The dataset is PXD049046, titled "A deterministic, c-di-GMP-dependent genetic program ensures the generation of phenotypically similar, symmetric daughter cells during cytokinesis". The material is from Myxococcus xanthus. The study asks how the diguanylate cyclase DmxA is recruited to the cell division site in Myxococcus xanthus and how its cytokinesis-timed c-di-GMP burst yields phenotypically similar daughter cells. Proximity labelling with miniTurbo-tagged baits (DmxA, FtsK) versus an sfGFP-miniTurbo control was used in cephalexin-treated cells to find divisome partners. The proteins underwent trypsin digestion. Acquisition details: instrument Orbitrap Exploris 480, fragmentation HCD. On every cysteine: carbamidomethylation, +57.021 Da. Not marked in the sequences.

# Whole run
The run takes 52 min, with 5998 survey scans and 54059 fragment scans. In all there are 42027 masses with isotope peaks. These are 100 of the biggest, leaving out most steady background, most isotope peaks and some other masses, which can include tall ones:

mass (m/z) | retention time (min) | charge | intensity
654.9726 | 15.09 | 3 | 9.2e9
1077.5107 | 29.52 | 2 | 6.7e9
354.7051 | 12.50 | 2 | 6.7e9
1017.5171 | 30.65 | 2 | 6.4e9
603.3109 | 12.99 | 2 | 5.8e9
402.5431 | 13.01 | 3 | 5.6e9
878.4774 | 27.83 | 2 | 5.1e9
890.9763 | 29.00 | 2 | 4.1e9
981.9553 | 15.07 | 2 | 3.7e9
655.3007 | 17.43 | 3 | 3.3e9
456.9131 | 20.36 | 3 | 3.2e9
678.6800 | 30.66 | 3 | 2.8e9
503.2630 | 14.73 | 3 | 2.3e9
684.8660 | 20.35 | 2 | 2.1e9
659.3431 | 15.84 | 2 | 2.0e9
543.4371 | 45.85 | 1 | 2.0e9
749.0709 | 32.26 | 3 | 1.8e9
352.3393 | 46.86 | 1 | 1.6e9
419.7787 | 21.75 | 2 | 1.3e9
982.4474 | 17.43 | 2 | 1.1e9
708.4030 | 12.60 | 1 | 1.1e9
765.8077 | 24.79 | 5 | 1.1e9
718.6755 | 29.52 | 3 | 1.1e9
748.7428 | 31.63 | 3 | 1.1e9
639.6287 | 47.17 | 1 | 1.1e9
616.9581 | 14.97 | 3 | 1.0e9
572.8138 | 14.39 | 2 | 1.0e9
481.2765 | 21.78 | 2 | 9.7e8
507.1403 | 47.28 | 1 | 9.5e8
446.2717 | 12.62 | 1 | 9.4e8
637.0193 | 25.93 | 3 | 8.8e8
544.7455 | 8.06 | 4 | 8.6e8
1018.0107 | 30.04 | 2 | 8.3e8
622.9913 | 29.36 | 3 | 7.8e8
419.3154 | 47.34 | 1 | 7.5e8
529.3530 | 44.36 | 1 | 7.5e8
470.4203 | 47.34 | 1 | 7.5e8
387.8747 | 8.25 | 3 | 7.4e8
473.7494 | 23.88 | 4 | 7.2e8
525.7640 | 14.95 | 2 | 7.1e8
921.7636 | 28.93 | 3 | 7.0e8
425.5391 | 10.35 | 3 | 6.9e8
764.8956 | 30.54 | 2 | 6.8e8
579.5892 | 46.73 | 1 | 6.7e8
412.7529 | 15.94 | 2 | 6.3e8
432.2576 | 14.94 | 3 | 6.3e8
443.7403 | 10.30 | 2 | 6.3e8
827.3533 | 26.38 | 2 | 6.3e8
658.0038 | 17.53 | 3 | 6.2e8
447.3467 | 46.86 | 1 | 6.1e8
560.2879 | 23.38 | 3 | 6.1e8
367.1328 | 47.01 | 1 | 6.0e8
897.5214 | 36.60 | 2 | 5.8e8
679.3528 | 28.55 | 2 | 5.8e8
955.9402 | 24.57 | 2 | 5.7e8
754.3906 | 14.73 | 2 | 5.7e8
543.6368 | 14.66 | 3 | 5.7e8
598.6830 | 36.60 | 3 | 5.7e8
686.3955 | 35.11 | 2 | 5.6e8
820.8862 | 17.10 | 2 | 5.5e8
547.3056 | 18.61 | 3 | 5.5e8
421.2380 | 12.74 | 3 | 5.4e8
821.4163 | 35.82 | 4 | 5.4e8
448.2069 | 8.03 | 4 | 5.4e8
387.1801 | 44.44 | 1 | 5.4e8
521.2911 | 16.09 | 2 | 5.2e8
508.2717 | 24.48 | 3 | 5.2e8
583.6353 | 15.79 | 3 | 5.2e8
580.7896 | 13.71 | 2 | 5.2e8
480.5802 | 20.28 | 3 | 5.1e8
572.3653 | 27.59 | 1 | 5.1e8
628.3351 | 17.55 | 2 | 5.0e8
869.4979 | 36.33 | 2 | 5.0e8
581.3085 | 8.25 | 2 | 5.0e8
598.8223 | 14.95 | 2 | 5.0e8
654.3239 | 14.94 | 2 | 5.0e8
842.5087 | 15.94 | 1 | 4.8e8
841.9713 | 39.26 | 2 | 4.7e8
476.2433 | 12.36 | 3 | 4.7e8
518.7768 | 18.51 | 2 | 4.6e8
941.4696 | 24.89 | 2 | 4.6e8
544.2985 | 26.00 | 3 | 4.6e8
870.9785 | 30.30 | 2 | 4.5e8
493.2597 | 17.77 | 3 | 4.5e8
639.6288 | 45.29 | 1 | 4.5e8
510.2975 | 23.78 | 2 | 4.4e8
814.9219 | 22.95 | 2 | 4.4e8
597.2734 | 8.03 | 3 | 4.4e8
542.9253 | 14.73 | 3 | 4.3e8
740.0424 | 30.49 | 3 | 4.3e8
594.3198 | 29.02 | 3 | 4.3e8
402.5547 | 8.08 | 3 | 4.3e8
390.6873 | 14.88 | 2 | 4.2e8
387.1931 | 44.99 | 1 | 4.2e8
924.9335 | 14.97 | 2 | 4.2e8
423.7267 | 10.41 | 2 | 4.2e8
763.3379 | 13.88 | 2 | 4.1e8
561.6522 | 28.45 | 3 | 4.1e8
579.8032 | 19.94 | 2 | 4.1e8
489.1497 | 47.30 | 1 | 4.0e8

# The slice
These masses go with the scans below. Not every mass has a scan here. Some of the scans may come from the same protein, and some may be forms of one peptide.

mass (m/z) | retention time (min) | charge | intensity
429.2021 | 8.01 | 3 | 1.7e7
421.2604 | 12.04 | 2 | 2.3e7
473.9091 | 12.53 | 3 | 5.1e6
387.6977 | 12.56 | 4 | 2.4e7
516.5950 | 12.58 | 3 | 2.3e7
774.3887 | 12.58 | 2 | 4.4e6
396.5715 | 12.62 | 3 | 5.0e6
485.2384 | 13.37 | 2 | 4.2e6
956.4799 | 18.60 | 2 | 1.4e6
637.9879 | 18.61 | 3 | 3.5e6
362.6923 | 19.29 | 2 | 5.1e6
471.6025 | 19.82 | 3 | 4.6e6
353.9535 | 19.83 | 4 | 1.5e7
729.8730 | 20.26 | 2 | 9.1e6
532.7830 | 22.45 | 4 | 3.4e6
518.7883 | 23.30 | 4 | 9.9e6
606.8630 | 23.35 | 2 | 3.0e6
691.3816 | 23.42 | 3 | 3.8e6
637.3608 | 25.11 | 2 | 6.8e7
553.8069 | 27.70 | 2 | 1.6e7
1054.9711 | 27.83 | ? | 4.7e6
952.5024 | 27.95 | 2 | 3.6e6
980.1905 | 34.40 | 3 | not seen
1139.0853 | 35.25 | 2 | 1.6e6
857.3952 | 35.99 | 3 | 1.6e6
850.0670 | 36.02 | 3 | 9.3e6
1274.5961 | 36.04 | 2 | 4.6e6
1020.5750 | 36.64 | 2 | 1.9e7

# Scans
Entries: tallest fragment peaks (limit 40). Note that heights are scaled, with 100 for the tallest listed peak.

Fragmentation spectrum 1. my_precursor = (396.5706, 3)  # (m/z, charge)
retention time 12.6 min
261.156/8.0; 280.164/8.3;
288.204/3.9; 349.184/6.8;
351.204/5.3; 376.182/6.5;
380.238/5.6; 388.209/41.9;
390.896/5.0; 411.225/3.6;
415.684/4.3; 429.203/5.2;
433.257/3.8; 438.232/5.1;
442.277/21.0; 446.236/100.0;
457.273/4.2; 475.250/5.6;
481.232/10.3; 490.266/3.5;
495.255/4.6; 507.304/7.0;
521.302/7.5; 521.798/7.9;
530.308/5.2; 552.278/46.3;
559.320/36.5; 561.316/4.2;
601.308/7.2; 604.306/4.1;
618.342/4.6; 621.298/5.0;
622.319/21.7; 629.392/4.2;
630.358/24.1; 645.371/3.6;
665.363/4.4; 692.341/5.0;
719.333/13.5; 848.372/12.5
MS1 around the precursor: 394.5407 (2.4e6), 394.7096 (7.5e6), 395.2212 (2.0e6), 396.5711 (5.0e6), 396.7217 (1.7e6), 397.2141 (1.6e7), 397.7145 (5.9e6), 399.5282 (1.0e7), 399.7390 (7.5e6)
Proposed sequence: RYLQGKPGIR
Probability correct: 90%
From: Succinate--CoA ligase [ADP-forming] subunit alpha (sucD, Q1D6I8)
Annotated peaks:
mz,ion
288.204,y_2+
390.896,parent-NH3+++
433.257,b_3+
442.277,y_4+
507.304,b_9++
561.316,b_4+
601.308,b_5-NH3+
618.342,b_5+
Looks chimeric with: YALPSSR (2+, m/z 397.21): y_3+ 349.184, y_4+ 446.236, y_5+ 559.320, y_6+ 630.358

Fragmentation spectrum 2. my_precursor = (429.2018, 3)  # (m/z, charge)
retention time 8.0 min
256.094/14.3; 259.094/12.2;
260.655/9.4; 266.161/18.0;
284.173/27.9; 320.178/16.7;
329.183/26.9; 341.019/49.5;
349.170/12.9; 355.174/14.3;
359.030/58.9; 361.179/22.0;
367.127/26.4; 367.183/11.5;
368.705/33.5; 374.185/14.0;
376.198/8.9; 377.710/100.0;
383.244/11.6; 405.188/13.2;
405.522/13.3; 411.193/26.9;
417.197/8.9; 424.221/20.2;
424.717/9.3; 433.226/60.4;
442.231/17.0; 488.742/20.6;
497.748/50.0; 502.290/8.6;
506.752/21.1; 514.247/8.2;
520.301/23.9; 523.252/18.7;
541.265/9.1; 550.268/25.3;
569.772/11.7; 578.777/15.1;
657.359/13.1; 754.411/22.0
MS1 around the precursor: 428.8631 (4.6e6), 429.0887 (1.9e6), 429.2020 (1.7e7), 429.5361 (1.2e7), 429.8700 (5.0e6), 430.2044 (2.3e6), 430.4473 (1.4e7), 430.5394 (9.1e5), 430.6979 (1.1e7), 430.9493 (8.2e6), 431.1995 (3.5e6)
Proposed sequence: EGSEEPHHVHK
Probability correct: 99%
From: NADH-quinone oxidoreductase subunit I (nuoI, Q1D8T0)
Annotated peaks:
mz,ion
256.094,b_3-H2O+
259.094,int. EE
260.655,y_4++
266.161,y_2-H2O+
284.173,y_2+
329.183,y_5++
367.183,y_9+++
377.710,y_6++
383.244,y_3+
433.226,y_7-H2O++
442.231,y_7++
497.748,y_8-H2O++
502.290,y_4-H2O+
506.752,y_8++
520.301,y_4+
541.265,y_9-H2O++
550.268,y_9++
569.772,y_10-H2O++
578.777,y_10++
657.359,y_5+
754.411,y_6+

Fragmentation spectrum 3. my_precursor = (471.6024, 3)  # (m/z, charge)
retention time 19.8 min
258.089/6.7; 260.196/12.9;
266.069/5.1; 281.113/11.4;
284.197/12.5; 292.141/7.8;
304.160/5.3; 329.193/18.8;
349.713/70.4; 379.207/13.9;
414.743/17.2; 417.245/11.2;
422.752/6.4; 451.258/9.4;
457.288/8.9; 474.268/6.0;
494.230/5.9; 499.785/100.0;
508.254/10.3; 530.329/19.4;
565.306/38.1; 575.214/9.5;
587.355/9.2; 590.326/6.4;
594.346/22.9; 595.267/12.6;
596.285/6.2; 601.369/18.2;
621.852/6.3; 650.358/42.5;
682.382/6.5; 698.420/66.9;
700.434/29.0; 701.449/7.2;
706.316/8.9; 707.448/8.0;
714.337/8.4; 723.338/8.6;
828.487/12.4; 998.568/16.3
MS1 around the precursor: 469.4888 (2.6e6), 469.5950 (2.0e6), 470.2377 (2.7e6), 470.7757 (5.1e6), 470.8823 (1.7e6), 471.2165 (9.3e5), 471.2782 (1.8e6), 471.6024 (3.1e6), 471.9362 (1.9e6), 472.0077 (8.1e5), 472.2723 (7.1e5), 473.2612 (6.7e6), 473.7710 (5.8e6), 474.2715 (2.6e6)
Proposed sequence: IGIMPGHIHKPGR
Probability correct: 99%
From: Succinate--CoA ligase [ADP-forming] subunit alpha (sucD, Q1D6I8)
Annotated peaks:
mz,ion
284.197,b_3+
292.141,int. PGH
329.193,y_3+
422.752,y_7++
451.258,y_8++
457.288,y_4+
499.785,y_9++
565.306,y_10++
594.346,y_5+
621.852,y_11++
650.358,y_12++
998.568,y_9+
Looks chimeric with: LEPALLER (2+, m/z 470.78): y_2+ 304.160, y_3+ 417.245, y_4+ 530.329, y_5+ 601.369, y_6+ 698.420

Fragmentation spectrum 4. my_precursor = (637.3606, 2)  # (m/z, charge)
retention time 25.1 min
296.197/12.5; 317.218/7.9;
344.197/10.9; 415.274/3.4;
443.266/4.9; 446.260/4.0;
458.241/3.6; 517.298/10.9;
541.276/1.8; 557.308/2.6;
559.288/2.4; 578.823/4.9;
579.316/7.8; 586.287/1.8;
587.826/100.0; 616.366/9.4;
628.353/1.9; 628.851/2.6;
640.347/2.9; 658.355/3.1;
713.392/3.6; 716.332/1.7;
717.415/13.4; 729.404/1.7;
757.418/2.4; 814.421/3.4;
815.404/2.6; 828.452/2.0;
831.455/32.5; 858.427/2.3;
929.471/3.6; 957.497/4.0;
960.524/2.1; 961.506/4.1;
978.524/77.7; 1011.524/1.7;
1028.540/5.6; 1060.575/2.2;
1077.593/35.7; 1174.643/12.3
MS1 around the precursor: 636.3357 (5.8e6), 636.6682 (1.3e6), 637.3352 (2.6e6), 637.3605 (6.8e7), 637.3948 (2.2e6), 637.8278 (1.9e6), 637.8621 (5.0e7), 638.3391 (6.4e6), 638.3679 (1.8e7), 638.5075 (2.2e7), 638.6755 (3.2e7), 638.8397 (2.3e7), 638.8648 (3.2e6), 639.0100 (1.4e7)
Proposed sequence: VPVFNTVAEAVK
Probability correct: 99%
From: Succinate--CoA ligase [ADP-forming] subunit alpha (sucD, Q1D6I8)
Annotated peaks:
mz,ion
296.197,b_3+
317.218,y_3+
344.197,int. PVF
443.266,b_4+
446.260,y_4+
458.241,int. PVFN
517.298,y_5+
557.308,b_5+
559.288,int. PVFNT
578.823,y_11-H2O++
579.316,y_11-NH3++
587.826,y_11++
616.366,y_6+
628.353,parent-H2O++
628.851,parent-NH3++
640.347,b_6-H2O+
658.355,b_6+
717.415,y_7+
757.418,b_7+
831.455,y_8+
957.497,b_9+
961.506,y_9-NH3+
978.524,y_9+
1028.540,b_10+
1060.575,y_10-NH3+
1077.593,y_10+
1174.643,y_11+

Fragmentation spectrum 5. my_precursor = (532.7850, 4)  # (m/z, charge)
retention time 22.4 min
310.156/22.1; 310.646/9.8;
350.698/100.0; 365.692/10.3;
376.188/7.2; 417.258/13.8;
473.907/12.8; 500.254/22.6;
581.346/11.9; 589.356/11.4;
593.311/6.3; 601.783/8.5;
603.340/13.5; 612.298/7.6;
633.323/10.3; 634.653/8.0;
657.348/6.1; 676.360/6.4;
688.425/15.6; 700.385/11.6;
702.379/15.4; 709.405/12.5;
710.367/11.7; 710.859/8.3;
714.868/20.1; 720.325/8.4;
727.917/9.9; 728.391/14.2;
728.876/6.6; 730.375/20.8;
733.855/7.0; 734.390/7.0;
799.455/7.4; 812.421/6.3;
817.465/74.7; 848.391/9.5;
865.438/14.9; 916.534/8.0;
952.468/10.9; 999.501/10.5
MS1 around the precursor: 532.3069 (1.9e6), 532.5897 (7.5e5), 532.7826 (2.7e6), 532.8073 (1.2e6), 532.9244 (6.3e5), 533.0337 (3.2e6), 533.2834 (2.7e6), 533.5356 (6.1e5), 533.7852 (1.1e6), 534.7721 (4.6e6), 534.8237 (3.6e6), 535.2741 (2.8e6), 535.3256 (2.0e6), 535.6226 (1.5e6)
Proposed sequence: LLK[Biotin]GAPVSHPSDPWNKR
Probability correct: 80%
From: NADH-quinone oxidoreductase subunit I (nuoI, Q1D8T0), if the peptide is right
Annotated peaks:
mz,ion
350.698,y_5++
417.258,y_3+
473.907,y_12+++
500.254,y_8++
581.346,b_3+
603.340,y_4+
612.298,y_10++
634.653,y_15+++
657.348,b_11++
700.385,y_5+
709.405,b_5+
710.367,y_12++
714.868,b_12++
999.501,y_8+

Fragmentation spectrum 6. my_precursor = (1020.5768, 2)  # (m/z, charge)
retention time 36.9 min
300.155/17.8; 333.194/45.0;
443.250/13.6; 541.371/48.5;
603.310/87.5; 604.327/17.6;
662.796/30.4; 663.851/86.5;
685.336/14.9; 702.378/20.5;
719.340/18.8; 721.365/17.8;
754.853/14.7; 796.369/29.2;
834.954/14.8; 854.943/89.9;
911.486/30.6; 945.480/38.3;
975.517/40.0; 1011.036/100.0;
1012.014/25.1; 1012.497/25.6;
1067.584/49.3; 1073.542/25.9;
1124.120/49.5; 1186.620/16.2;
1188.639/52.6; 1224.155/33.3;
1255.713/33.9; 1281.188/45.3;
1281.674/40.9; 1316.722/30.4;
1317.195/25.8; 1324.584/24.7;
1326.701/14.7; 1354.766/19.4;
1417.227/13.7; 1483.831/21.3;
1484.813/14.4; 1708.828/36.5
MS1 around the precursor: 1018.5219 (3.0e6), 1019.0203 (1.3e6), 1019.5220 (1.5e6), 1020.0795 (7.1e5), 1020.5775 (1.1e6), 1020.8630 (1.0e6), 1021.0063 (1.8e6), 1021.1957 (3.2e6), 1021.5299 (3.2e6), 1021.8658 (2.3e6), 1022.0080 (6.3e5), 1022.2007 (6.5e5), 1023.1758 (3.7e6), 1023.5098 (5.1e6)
Proposed sequence: LIESLEVTNAEWLPVVVK via the M+1 peak
Probability correct: 80%
From: Immunity MXAN-0049 protein domain-containing protein (MXAN_0046, Q1DG94), if the peptide is right
Annotated peaks:
mz,ion
443.250,b_4+
541.371,y_5+
1255.713,y_11+
1354.766,y_12+
1483.831,y_13+

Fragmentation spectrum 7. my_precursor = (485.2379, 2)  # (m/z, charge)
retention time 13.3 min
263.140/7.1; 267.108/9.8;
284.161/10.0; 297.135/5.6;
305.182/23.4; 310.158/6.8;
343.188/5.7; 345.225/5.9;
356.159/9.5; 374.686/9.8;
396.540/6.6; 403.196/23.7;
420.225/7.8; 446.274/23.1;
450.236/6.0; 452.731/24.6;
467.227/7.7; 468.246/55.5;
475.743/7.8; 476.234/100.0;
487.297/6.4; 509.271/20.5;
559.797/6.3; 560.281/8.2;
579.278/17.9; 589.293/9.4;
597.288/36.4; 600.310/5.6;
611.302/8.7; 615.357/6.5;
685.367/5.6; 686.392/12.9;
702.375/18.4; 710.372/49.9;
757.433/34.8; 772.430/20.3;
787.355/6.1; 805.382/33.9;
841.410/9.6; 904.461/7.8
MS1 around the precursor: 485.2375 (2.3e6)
Proposed sequence: QMLEYGTK
Probability correct: 99%
From: Succinate--CoA ligase [ADP-forming] subunit alpha (sucD, Q1D6I8)
Annotated peaks:
mz,ion
305.182,y_3+
450.236,y_4-H2O+
468.246,y_4+
476.234,parent-H2O++
579.278,y_5-H2O+
597.288,y_5+
710.372,y_6+
841.410,y_7+

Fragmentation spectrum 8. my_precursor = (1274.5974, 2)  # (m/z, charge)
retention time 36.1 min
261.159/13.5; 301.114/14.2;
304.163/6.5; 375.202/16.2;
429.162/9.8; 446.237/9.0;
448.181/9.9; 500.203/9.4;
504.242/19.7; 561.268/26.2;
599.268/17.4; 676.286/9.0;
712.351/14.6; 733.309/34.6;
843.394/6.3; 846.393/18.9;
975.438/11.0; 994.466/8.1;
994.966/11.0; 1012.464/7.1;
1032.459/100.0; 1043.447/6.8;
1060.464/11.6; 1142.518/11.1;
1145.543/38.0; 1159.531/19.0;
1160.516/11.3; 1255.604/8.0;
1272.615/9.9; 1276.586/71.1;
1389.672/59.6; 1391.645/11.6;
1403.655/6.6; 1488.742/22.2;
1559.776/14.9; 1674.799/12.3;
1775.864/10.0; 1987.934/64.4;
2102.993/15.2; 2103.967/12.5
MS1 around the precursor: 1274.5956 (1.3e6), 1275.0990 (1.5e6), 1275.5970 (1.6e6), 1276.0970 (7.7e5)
Proposed sequence: LFNADPDTDAVIMIGEIGGDAEER
Probability correct: 99%
From: Succinate--CoA ligase [ADP-forming] subunit alpha (sucD, Q1D6I8)
Annotated peaks:
mz,ion
261.159,b_2+
301.114,int. NAD
304.163,y_2+
375.202,b_3+
429.162,int. DPDT
446.237,b_4+
448.181,int. FNAD
500.203,int. PDTDA
504.242,y_4+
561.268,b_5+
599.268,int. PDTDAV
676.286,y_6+
733.309,y_7+
846.393,y_8+
975.438,y_9+
994.466,y_19++
994.966,y_19++ isotope
1032.459,y_10+
1043.447,b_10-NH3+
1060.464,b_10+
1145.543,y_11+
1159.531,b_11+
1272.615,b_12+
1276.586,y_12+
1389.672,y_13+
1403.655,b_13+
1488.742,y_14+
1559.776,y_15+
1674.799,y_16+
1775.864,y_17+
1987.934,y_19+

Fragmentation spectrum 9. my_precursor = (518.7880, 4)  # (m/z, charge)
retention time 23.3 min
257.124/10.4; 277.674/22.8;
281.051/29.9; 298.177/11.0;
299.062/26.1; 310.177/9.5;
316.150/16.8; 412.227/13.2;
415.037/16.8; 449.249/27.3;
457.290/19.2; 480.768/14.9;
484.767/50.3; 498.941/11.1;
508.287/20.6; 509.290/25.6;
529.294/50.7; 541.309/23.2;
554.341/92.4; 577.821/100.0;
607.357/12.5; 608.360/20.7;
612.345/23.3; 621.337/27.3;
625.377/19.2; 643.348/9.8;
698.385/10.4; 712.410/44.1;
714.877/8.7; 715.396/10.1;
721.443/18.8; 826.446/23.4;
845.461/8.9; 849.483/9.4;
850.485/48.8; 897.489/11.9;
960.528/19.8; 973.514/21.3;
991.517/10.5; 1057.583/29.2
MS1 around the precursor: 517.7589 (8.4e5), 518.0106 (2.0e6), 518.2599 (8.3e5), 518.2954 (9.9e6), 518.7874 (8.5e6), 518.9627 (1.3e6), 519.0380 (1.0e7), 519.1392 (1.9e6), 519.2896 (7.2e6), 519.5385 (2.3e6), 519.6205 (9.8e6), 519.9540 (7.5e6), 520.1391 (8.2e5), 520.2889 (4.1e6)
Proposed sequence: EFTKPIAGFIAGQSAPPGKR
Probability correct: 90%
From: Succinate--CoA ligase [ADP-forming] subunit alpha (sucD, Q1D6I8)
Annotated peaks:
mz,ion
257.124,int. AGQ
277.674,y_5++
412.227,y_8-NH3++
449.249,y_9++
457.290,y_4+
484.767,y_10++
541.309,y_11++
554.341,y_5+
625.377,y_6+
643.348,y_13++
698.385,b_6-H2O+
712.410,y_7+
826.446,b_8-H2O+
897.489,y_9+
973.514,b_9-H2O+
991.517,b_9+
Looks chimeric with: SVELVGLYR (2+, m/z 518.30): b_3+ 316.150, y_4+ 508.287, y_5+ 607.357, y_7+ 849.483

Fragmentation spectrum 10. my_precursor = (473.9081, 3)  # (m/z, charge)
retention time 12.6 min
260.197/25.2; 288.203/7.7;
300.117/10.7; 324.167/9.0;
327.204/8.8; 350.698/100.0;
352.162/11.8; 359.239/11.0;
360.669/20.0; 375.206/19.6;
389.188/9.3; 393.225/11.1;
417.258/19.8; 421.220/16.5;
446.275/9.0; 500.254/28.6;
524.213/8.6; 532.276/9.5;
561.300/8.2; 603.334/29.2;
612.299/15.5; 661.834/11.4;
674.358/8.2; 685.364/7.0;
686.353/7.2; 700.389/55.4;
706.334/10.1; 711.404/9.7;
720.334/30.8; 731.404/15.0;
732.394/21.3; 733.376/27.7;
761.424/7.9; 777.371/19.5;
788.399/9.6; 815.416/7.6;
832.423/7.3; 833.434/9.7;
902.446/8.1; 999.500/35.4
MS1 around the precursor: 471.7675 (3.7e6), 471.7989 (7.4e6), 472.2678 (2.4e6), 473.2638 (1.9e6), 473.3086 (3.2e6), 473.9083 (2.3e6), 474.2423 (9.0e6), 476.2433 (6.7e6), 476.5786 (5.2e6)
Proposed sequence: PVSHPSDPWNKR
Probability correct: 99%
From: NADH-quinone oxidoreductase subunit I (nuoI, Q1D8T0)
Annotated peaks:
mz,ion
300.117,int. PSD
324.167,int. VSH
350.698,y_5++
360.669,b_7++
393.225,a_4+
417.258,y_3+
421.220,b_4+
500.254,y_8++
603.334,y_4+
612.299,y_10++
661.834,y_11++
700.389,y_5+
720.334,b_7+
815.416,y_6+
902.446,y_7+
999.500,y_8+

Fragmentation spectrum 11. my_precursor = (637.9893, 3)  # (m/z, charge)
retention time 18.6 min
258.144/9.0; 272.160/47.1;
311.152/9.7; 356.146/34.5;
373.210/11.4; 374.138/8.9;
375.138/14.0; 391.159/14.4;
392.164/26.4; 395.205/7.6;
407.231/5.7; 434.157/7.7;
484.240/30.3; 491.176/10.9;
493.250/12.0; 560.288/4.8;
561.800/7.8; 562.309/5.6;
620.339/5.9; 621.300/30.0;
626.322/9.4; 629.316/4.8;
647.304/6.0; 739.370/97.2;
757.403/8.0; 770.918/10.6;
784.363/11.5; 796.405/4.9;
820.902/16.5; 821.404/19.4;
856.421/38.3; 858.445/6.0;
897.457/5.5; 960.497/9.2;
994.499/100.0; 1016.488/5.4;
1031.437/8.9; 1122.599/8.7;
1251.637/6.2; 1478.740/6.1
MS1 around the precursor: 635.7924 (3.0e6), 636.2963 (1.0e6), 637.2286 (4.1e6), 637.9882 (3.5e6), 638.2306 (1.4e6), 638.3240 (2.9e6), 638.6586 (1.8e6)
Proposed sequence: TVAYPEEKPIYPEGYR
Probability correct: 99%
From: NADH-quinone oxidoreductase subunit I (nuoI, Q1D8T0)
Annotated peaks:
mz,ion
258.144,int. EK
272.160,b_3+
311.152,y_5++
356.146,int. PEE
395.205,y_3+
484.240,int. PEEK
561.800,y_9++
621.300,y_5+
626.322,y_10++
739.370,y_12++
784.363,y_6+
820.902,y_13++
821.404,y_13++ isotope
856.421,y_14++
994.499,y_8+
1122.599,y_9+
1251.637,y_10+

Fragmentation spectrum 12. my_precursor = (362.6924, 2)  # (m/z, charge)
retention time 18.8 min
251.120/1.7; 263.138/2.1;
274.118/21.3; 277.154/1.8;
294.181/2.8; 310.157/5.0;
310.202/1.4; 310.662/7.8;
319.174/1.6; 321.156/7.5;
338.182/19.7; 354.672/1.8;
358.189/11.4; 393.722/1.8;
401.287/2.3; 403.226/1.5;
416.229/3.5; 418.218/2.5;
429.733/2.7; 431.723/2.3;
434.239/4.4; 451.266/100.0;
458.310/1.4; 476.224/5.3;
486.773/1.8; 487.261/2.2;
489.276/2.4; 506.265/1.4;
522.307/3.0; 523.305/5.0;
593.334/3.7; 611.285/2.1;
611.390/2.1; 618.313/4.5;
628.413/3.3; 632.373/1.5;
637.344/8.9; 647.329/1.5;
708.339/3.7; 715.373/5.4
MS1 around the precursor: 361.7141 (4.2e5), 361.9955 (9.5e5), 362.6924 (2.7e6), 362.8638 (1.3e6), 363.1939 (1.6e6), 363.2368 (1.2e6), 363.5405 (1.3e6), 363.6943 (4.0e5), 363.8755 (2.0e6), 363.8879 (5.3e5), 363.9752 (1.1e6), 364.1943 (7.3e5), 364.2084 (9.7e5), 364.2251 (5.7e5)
Proposed sequence: no confident match

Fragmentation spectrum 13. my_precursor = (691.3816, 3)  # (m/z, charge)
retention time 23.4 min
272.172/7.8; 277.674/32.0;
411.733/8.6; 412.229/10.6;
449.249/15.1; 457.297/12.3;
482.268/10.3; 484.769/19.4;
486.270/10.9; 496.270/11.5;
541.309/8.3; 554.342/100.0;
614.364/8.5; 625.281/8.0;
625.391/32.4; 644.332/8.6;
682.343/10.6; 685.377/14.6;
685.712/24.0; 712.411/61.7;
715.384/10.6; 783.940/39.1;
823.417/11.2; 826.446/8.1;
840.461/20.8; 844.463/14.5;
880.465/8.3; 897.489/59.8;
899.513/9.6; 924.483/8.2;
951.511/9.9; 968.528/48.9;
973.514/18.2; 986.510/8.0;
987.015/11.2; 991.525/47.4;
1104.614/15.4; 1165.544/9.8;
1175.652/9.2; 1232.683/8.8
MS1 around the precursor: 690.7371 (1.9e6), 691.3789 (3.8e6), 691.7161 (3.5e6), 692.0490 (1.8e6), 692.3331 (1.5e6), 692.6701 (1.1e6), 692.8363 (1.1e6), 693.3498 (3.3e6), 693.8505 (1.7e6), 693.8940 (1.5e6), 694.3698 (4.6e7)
The same neutral mass as scan 9, in a different charge state and at about the same time. Shared peaks include that scan's y_4+, y_5+, y_5++, y_7+, y_9+, y_9++, y_10++ and y_11++.
Proposed sequence: EFTKPIAGFIAGQSAPPGKR
Probability correct: 90%
From: Succinate--CoA ligase [ADP-forming] subunit alpha (sucD, Q1D6I8)
Annotated peaks:
mz,ion
277.674,y_5++
411.733,y_8-H2O++
412.229,y_8-NH3++
449.249,y_9++
457.297,y_4+
484.769,y_10++
486.270,int. PIAGF
496.270,b_9++
541.309,y_11++
554.342,y_5+
685.377,parent-H2O+++
685.712,parent-NH3+++
712.411,y_7+
715.384,b_14-H2O++
783.940,y_16++
826.446,b_8-H2O+
840.461,y_8+
844.463,b_8+
880.465,y_9-NH3+
897.489,y_9+
951.511,y_10-NH3+
968.528,y_10+
973.514,b_9-H2O+
991.525,b_9+
1104.614,b_10+
1175.652,b_11+
1232.683,b_12+

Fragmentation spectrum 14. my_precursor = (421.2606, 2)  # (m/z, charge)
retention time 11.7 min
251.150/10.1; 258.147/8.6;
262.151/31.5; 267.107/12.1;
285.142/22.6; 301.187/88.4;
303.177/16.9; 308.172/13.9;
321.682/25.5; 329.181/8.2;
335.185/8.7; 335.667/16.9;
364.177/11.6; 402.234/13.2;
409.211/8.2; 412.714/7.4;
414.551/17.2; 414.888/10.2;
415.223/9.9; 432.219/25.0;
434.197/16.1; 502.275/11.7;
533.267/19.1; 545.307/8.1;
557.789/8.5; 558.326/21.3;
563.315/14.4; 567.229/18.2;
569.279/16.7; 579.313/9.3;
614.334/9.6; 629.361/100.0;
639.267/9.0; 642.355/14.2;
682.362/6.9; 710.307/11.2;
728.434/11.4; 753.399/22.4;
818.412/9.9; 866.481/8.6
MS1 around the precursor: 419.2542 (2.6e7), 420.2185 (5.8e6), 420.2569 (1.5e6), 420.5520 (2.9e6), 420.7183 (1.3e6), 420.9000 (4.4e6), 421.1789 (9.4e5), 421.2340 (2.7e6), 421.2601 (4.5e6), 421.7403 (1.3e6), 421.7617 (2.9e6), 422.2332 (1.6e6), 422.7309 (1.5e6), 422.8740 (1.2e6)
Proposed sequence: LVAGVTPGK
Probability correct: 99%
From: Succinate--CoA ligase [ADP-forming] subunit alpha (sucD, Q1D6I8)
Annotated peaks:
mz,ion
301.187,y_3+
329.181,int. AGVT
402.234,y_4+
558.326,y_6+
629.361,y_7+
728.434,y_8+
Looks chimeric with: KEHIAIHEAGR (3+, m/z 420.90): b_2+ 258.147, y_3+ 303.177, y_4+ 432.219, y_5+ 569.279, y_6+ 682.362, y_7+ 753.399, y_8+ 866.481

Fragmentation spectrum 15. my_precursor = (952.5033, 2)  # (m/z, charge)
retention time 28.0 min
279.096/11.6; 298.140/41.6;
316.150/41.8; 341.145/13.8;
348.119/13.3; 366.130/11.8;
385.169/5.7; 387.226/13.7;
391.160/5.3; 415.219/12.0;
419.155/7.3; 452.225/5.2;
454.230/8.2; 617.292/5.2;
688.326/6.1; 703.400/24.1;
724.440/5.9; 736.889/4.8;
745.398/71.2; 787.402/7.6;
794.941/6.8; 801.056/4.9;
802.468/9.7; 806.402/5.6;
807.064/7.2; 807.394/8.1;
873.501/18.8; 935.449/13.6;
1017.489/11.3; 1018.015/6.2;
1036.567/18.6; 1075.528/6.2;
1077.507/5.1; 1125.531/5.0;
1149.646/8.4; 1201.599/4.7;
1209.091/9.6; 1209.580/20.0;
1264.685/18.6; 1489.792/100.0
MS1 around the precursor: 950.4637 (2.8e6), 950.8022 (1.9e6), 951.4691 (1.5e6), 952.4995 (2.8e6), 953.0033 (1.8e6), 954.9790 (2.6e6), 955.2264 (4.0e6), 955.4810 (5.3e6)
Proposed sequence: VSEVPQDLYAVGVEATVK
Probability correct: 90%
From: Uncharacterized protein (HNV28_19425, A0A7Y4MRY2)
Annotated peaks:
mz,ion
298.140,b_3-H2O+
316.150,b_3+
341.145,int. PQD
387.226,a_4+
415.219,b_4+
454.230,int. EVPQ
617.292,int. PQDLY
688.326,int. PQDLYA
703.400,y_7+
736.889,y_14-NH3++
745.398,y_14++
802.468,y_8+
873.501,y_9+
1036.567,y_10+
1149.646,y_11+
1264.685,y_12+
1489.792,y_14+

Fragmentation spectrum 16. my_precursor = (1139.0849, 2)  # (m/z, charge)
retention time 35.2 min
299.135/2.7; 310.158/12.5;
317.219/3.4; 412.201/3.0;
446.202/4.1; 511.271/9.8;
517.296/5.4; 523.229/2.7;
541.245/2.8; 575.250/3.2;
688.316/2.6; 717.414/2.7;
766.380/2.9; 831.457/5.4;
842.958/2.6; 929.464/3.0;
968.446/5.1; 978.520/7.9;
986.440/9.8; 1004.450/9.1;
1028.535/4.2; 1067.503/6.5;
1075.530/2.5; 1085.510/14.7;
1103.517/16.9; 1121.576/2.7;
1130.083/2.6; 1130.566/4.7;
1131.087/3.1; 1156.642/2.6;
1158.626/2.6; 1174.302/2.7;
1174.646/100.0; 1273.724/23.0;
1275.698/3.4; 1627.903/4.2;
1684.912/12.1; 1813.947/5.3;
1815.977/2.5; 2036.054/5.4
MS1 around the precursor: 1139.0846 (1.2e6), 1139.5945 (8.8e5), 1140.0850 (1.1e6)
Compared with scan 4, the neutral mass is about 1003.45 Da heavier. Shared peaks include that scan's y_3+, y_5+, y_7+, y_8+, y_9+ and y_11+.
Proposed sequence: GGTTFEGK[Biotin]VPVFNTVAEAVK
Probability correct: 90%
From: Succinate--CoA ligase [ADP-forming] subunit alpha (sucD, Q1D6I8)
Annotated peaks:
mz,ion
299.135,b_4-H2O+
317.219,y_3+
412.201,int. GK[Biotin]
446.202,b_5-H2O+
511.271,int. GK[Biotin]V
517.296,y_5+
523.229,int. EGK[Biotin]-H2O
541.245,int. EGK[Biotin]
575.250,b_6-H2O+
688.316,int. FEGK[Biotin]
717.414,y_7+
831.457,y_8+
842.958,y_14++
978.520,y_9+
986.440,b_8-H2O+
1004.450,b_8+
1075.530,a_9+
1085.510,b_9-H2O+
1103.517,b_9+
1130.083,parent-H2O++
1130.566,parent-NH3++
1156.642,y_11-H2O+
1174.646,y_11+
1273.724,y_12+
1627.903,y_13+
1684.912,y_14+
1813.947,y_15+

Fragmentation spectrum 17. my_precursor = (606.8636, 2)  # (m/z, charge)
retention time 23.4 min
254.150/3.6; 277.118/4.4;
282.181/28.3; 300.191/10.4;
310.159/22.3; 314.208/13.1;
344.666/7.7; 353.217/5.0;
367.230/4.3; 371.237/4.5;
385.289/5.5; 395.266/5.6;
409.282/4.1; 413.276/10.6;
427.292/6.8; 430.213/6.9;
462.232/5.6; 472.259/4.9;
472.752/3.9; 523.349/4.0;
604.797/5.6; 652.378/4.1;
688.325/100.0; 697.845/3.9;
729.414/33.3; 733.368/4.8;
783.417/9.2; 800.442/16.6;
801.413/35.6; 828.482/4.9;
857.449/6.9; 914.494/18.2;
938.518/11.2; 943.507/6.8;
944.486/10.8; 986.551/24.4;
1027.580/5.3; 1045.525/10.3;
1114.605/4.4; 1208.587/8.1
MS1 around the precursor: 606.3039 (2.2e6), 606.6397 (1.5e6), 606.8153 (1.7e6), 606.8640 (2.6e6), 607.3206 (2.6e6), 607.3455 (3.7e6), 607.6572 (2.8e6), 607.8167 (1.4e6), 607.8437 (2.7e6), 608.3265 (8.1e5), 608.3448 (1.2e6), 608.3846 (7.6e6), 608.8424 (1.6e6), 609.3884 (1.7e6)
Proposed sequence: LLGTVPALTEAK
Probability correct: 90%
From: Uncharacterized protein (HNV28_19425, A0A7Y4MRY2)
Annotated peaks:
mz,ion
367.230,b_4-H2O+
729.414,y_7+
828.482,y_8+
986.551,y_10+
Looks chimeric with: GLALASVYTSGGPDDLKR (3+, m/z 607.32): y_8+ 857.449, y_9+ 944.486, y_10+ 1045.525, y_11+ 1208.587

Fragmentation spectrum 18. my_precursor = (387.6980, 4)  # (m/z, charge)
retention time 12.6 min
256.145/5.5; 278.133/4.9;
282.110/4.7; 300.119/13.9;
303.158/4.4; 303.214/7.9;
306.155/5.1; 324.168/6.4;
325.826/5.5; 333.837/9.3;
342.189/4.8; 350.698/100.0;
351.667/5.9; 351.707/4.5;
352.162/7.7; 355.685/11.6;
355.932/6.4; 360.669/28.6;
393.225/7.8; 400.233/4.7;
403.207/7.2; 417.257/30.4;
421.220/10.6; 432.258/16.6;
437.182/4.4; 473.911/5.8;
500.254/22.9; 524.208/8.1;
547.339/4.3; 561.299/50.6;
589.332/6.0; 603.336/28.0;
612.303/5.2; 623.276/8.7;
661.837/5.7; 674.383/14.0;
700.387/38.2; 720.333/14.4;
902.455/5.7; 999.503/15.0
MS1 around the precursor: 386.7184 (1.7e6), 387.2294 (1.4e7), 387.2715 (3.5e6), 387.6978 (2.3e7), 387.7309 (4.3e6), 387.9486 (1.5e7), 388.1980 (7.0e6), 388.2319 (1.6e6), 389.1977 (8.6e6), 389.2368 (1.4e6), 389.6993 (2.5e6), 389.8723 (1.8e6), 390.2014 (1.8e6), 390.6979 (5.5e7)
Relative to scan 10, the neutral mass is about 128.06 Da heavier. Recurring here: scan 10's y_4+, y_5+, y_5++, y_7+, y_8+, y_8++, y_10++ and y_11++.
Proposed sequence: GAPVSHPSDPWNKR
Probability correct: 99%
From: NADH-quinone oxidoreductase subunit I (nuoI, Q1D8T0)
Annotated peaks:
mz,ion
282.110,int. PSD-H2O
300.119,int. PSD
303.214,y_2+
306.155,int. VSH-H2O
324.168,int. VSH
333.837,y_8+++
342.189,y_5-NH3++
350.698,y_5++
355.685,y_12++++
400.233,y_3-NH3+
417.257,y_3+
421.220,int. PVSH
437.182,int. HPSD
473.911,y_12+++
500.254,y_8++
603.336,y_4+
612.303,y_10++
623.276,b_12++
661.837,y_11++
700.387,y_5+
902.455,y_7+
999.503,y_8+

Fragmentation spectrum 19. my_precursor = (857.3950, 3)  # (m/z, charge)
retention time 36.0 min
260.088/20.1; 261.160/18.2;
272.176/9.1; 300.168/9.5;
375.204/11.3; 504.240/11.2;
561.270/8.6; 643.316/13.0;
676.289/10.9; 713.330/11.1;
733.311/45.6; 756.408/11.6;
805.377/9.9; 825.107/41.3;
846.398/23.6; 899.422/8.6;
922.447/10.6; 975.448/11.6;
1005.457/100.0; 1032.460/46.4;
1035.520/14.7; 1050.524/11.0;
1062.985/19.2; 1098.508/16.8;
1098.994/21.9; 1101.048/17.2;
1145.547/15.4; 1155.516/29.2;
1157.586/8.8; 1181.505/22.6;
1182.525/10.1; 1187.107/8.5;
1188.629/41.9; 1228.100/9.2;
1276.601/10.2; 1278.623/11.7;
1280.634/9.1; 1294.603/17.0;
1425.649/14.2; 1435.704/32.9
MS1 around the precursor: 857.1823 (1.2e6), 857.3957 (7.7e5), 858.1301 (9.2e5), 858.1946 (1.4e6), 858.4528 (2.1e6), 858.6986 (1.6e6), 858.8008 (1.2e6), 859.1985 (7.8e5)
Relative to scan 8, this peptide measures about 21.98 Da heavier. The peaks in common include that scan's y_4+, y_6+, y_7+, y_8+, y_9+, y_10+, y_11+ and y_12+. Shifted by that mass, divided by the ion's charge: scan 8's b_11+ to 1181.505, b_12+ to 1294.603, b_13+ to 1425.649, y_19++ to 1005.457.
Proposed sequence: LFNADPDTDAVIMIGEIGGDAEER and a sodium ion in place of a proton (+21.982 Da), position not fixed by the fragments
Probability correct: 90%
From: Succinate--CoA ligase [ADP-forming] subunit alpha (sucD, Q1D6I8)
Annotated peaks:
mz,ion
261.160,b_2+
375.204,b_3+
504.240,y_4+
561.270,b_5+
676.289,y_6+
733.311,y_7+
846.398,y_8+
899.422,y_17++
975.448,y_9+
1005.457,y_19++
1032.460,y_10+
1062.985,y_20++
1098.508,y_21++
1145.547,y_11+
1155.516,y_22++
1181.505,b_11+
1276.601,y_12+
1294.603,b_12+
1425.649,b_13+

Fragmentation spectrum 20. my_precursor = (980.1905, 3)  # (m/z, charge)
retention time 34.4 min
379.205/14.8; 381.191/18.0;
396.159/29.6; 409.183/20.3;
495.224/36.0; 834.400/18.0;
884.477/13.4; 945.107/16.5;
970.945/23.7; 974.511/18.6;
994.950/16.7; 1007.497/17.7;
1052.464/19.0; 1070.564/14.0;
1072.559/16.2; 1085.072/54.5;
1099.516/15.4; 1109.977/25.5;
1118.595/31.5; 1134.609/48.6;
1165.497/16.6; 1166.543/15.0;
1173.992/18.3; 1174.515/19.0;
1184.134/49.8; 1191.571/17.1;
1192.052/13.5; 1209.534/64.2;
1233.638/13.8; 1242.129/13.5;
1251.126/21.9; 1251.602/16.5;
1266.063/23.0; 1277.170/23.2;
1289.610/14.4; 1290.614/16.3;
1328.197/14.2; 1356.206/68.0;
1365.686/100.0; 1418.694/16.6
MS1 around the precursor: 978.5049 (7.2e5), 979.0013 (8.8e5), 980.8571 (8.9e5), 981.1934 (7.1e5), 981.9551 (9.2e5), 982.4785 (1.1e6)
Proposed sequence: VQGTSVVVGVTQHAQESLGDVVYVELPK
Probability correct: 60%
From: Glycine cleavage system H protein (gcvH, Q1D7X3), if the peptide is right
Annotated peaks:
mz,ion
974.511,parent-NH3+++
1085.072,y_20++
1118.595,y_10+
1134.609,y_21++
1184.134,y_22++
1277.170,y_24++
1356.206,y_26++

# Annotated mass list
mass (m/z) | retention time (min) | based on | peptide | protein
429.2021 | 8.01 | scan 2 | EGSEEPHHVHK | nuoI
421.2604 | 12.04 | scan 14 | LVAGVTPGK | sucD
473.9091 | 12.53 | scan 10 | PVSHPSDPWNKR | nuoI
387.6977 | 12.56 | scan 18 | GAPVSHPSDPWNKR | nuoI
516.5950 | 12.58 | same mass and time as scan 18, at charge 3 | GAPVSHPSDPWNKR | nuoI
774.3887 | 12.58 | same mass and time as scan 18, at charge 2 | GAPVSHPSDPWNKR | nuoI
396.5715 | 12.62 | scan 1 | RYLQGKPGIR | sucD
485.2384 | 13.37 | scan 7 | QMLEYGTK | sucD
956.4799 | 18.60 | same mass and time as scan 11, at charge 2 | TVAYPEEKPIYPEGYR | nuoI
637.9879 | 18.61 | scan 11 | TVAYPEEKPIYPEGYR | nuoI
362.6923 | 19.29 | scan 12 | unassigned | -
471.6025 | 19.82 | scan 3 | IGIMPGHIHKPGR | sucD
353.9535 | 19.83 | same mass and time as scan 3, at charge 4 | IGIMPGHIHKPGR | sucD
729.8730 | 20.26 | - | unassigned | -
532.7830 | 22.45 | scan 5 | LLK[Biotin]GAPVSHPSDPWNKR (uncertain) | nuoI, if the peptide is right
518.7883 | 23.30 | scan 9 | EFTKPIAGFIAGQSAPPGKR | sucD
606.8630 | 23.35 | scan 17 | LLGTVPALTEAK | Uncharacterized protein (A0A7Y4MRY2)
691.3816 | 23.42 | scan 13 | EFTKPIAGFIAGQSAPPGKR | sucD
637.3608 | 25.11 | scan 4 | VPVFNTVAEAVK | sucD
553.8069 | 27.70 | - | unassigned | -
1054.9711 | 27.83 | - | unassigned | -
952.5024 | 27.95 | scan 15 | VSEVPQDLYAVGVEATVK | Uncharacterized protein (A0A7Y4MRY2)
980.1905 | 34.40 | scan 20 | VQGTSVVVGVTQHAQESLGDVVYVELPK (uncertain) | gcvH, if the peptide is right
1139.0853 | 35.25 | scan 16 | GGTTFEGK[Biotin]VPVFNTVAEAVK | sucD
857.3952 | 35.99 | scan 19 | LFNADPDTDAVIMIGEIGGDAEER + a sodium ion in place of a proton (+21.982 Da) (site open) | sucD
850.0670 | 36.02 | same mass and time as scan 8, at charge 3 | LFNADPDTDAVIMIGEIGGDAEER | sucD
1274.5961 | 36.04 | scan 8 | LFNADPDTDAVIMIGEIGGDAEER | sucD
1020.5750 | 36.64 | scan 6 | LIESLEVTNAEWLPVVVK via the M+1 peak (uncertain) | Immunity MXAN-0049 protein domain-containing protein (Q1DG94), if the peptide is right

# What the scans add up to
- Scans 1, 3, 4, 7, 8, 9, 13, 14, 16 and 19: 8 peptides of Succinate--CoA ligase [ADP-forming] subunit alpha (sucD, Q1D6I8). These scans cover residues 27-63, 111-120, 138-150, 197-220 and 228-247 of its 299 residues.
- Scans 2, 10, 11 and 18: 4 peptides of NADH-quinone oxidoreductase subunit I (nuoI, Q1D8T0). These scans cover residues 58-73 and 178-202 of its 254 residues. Scan 5 may belong here too.
- Scans 15 and 17: 2 peptides of Uncharacterized protein (HNV28_19425, A0A7Y4MRY2). These scans cover residues 171-182 and 211-228 of its 297 residues.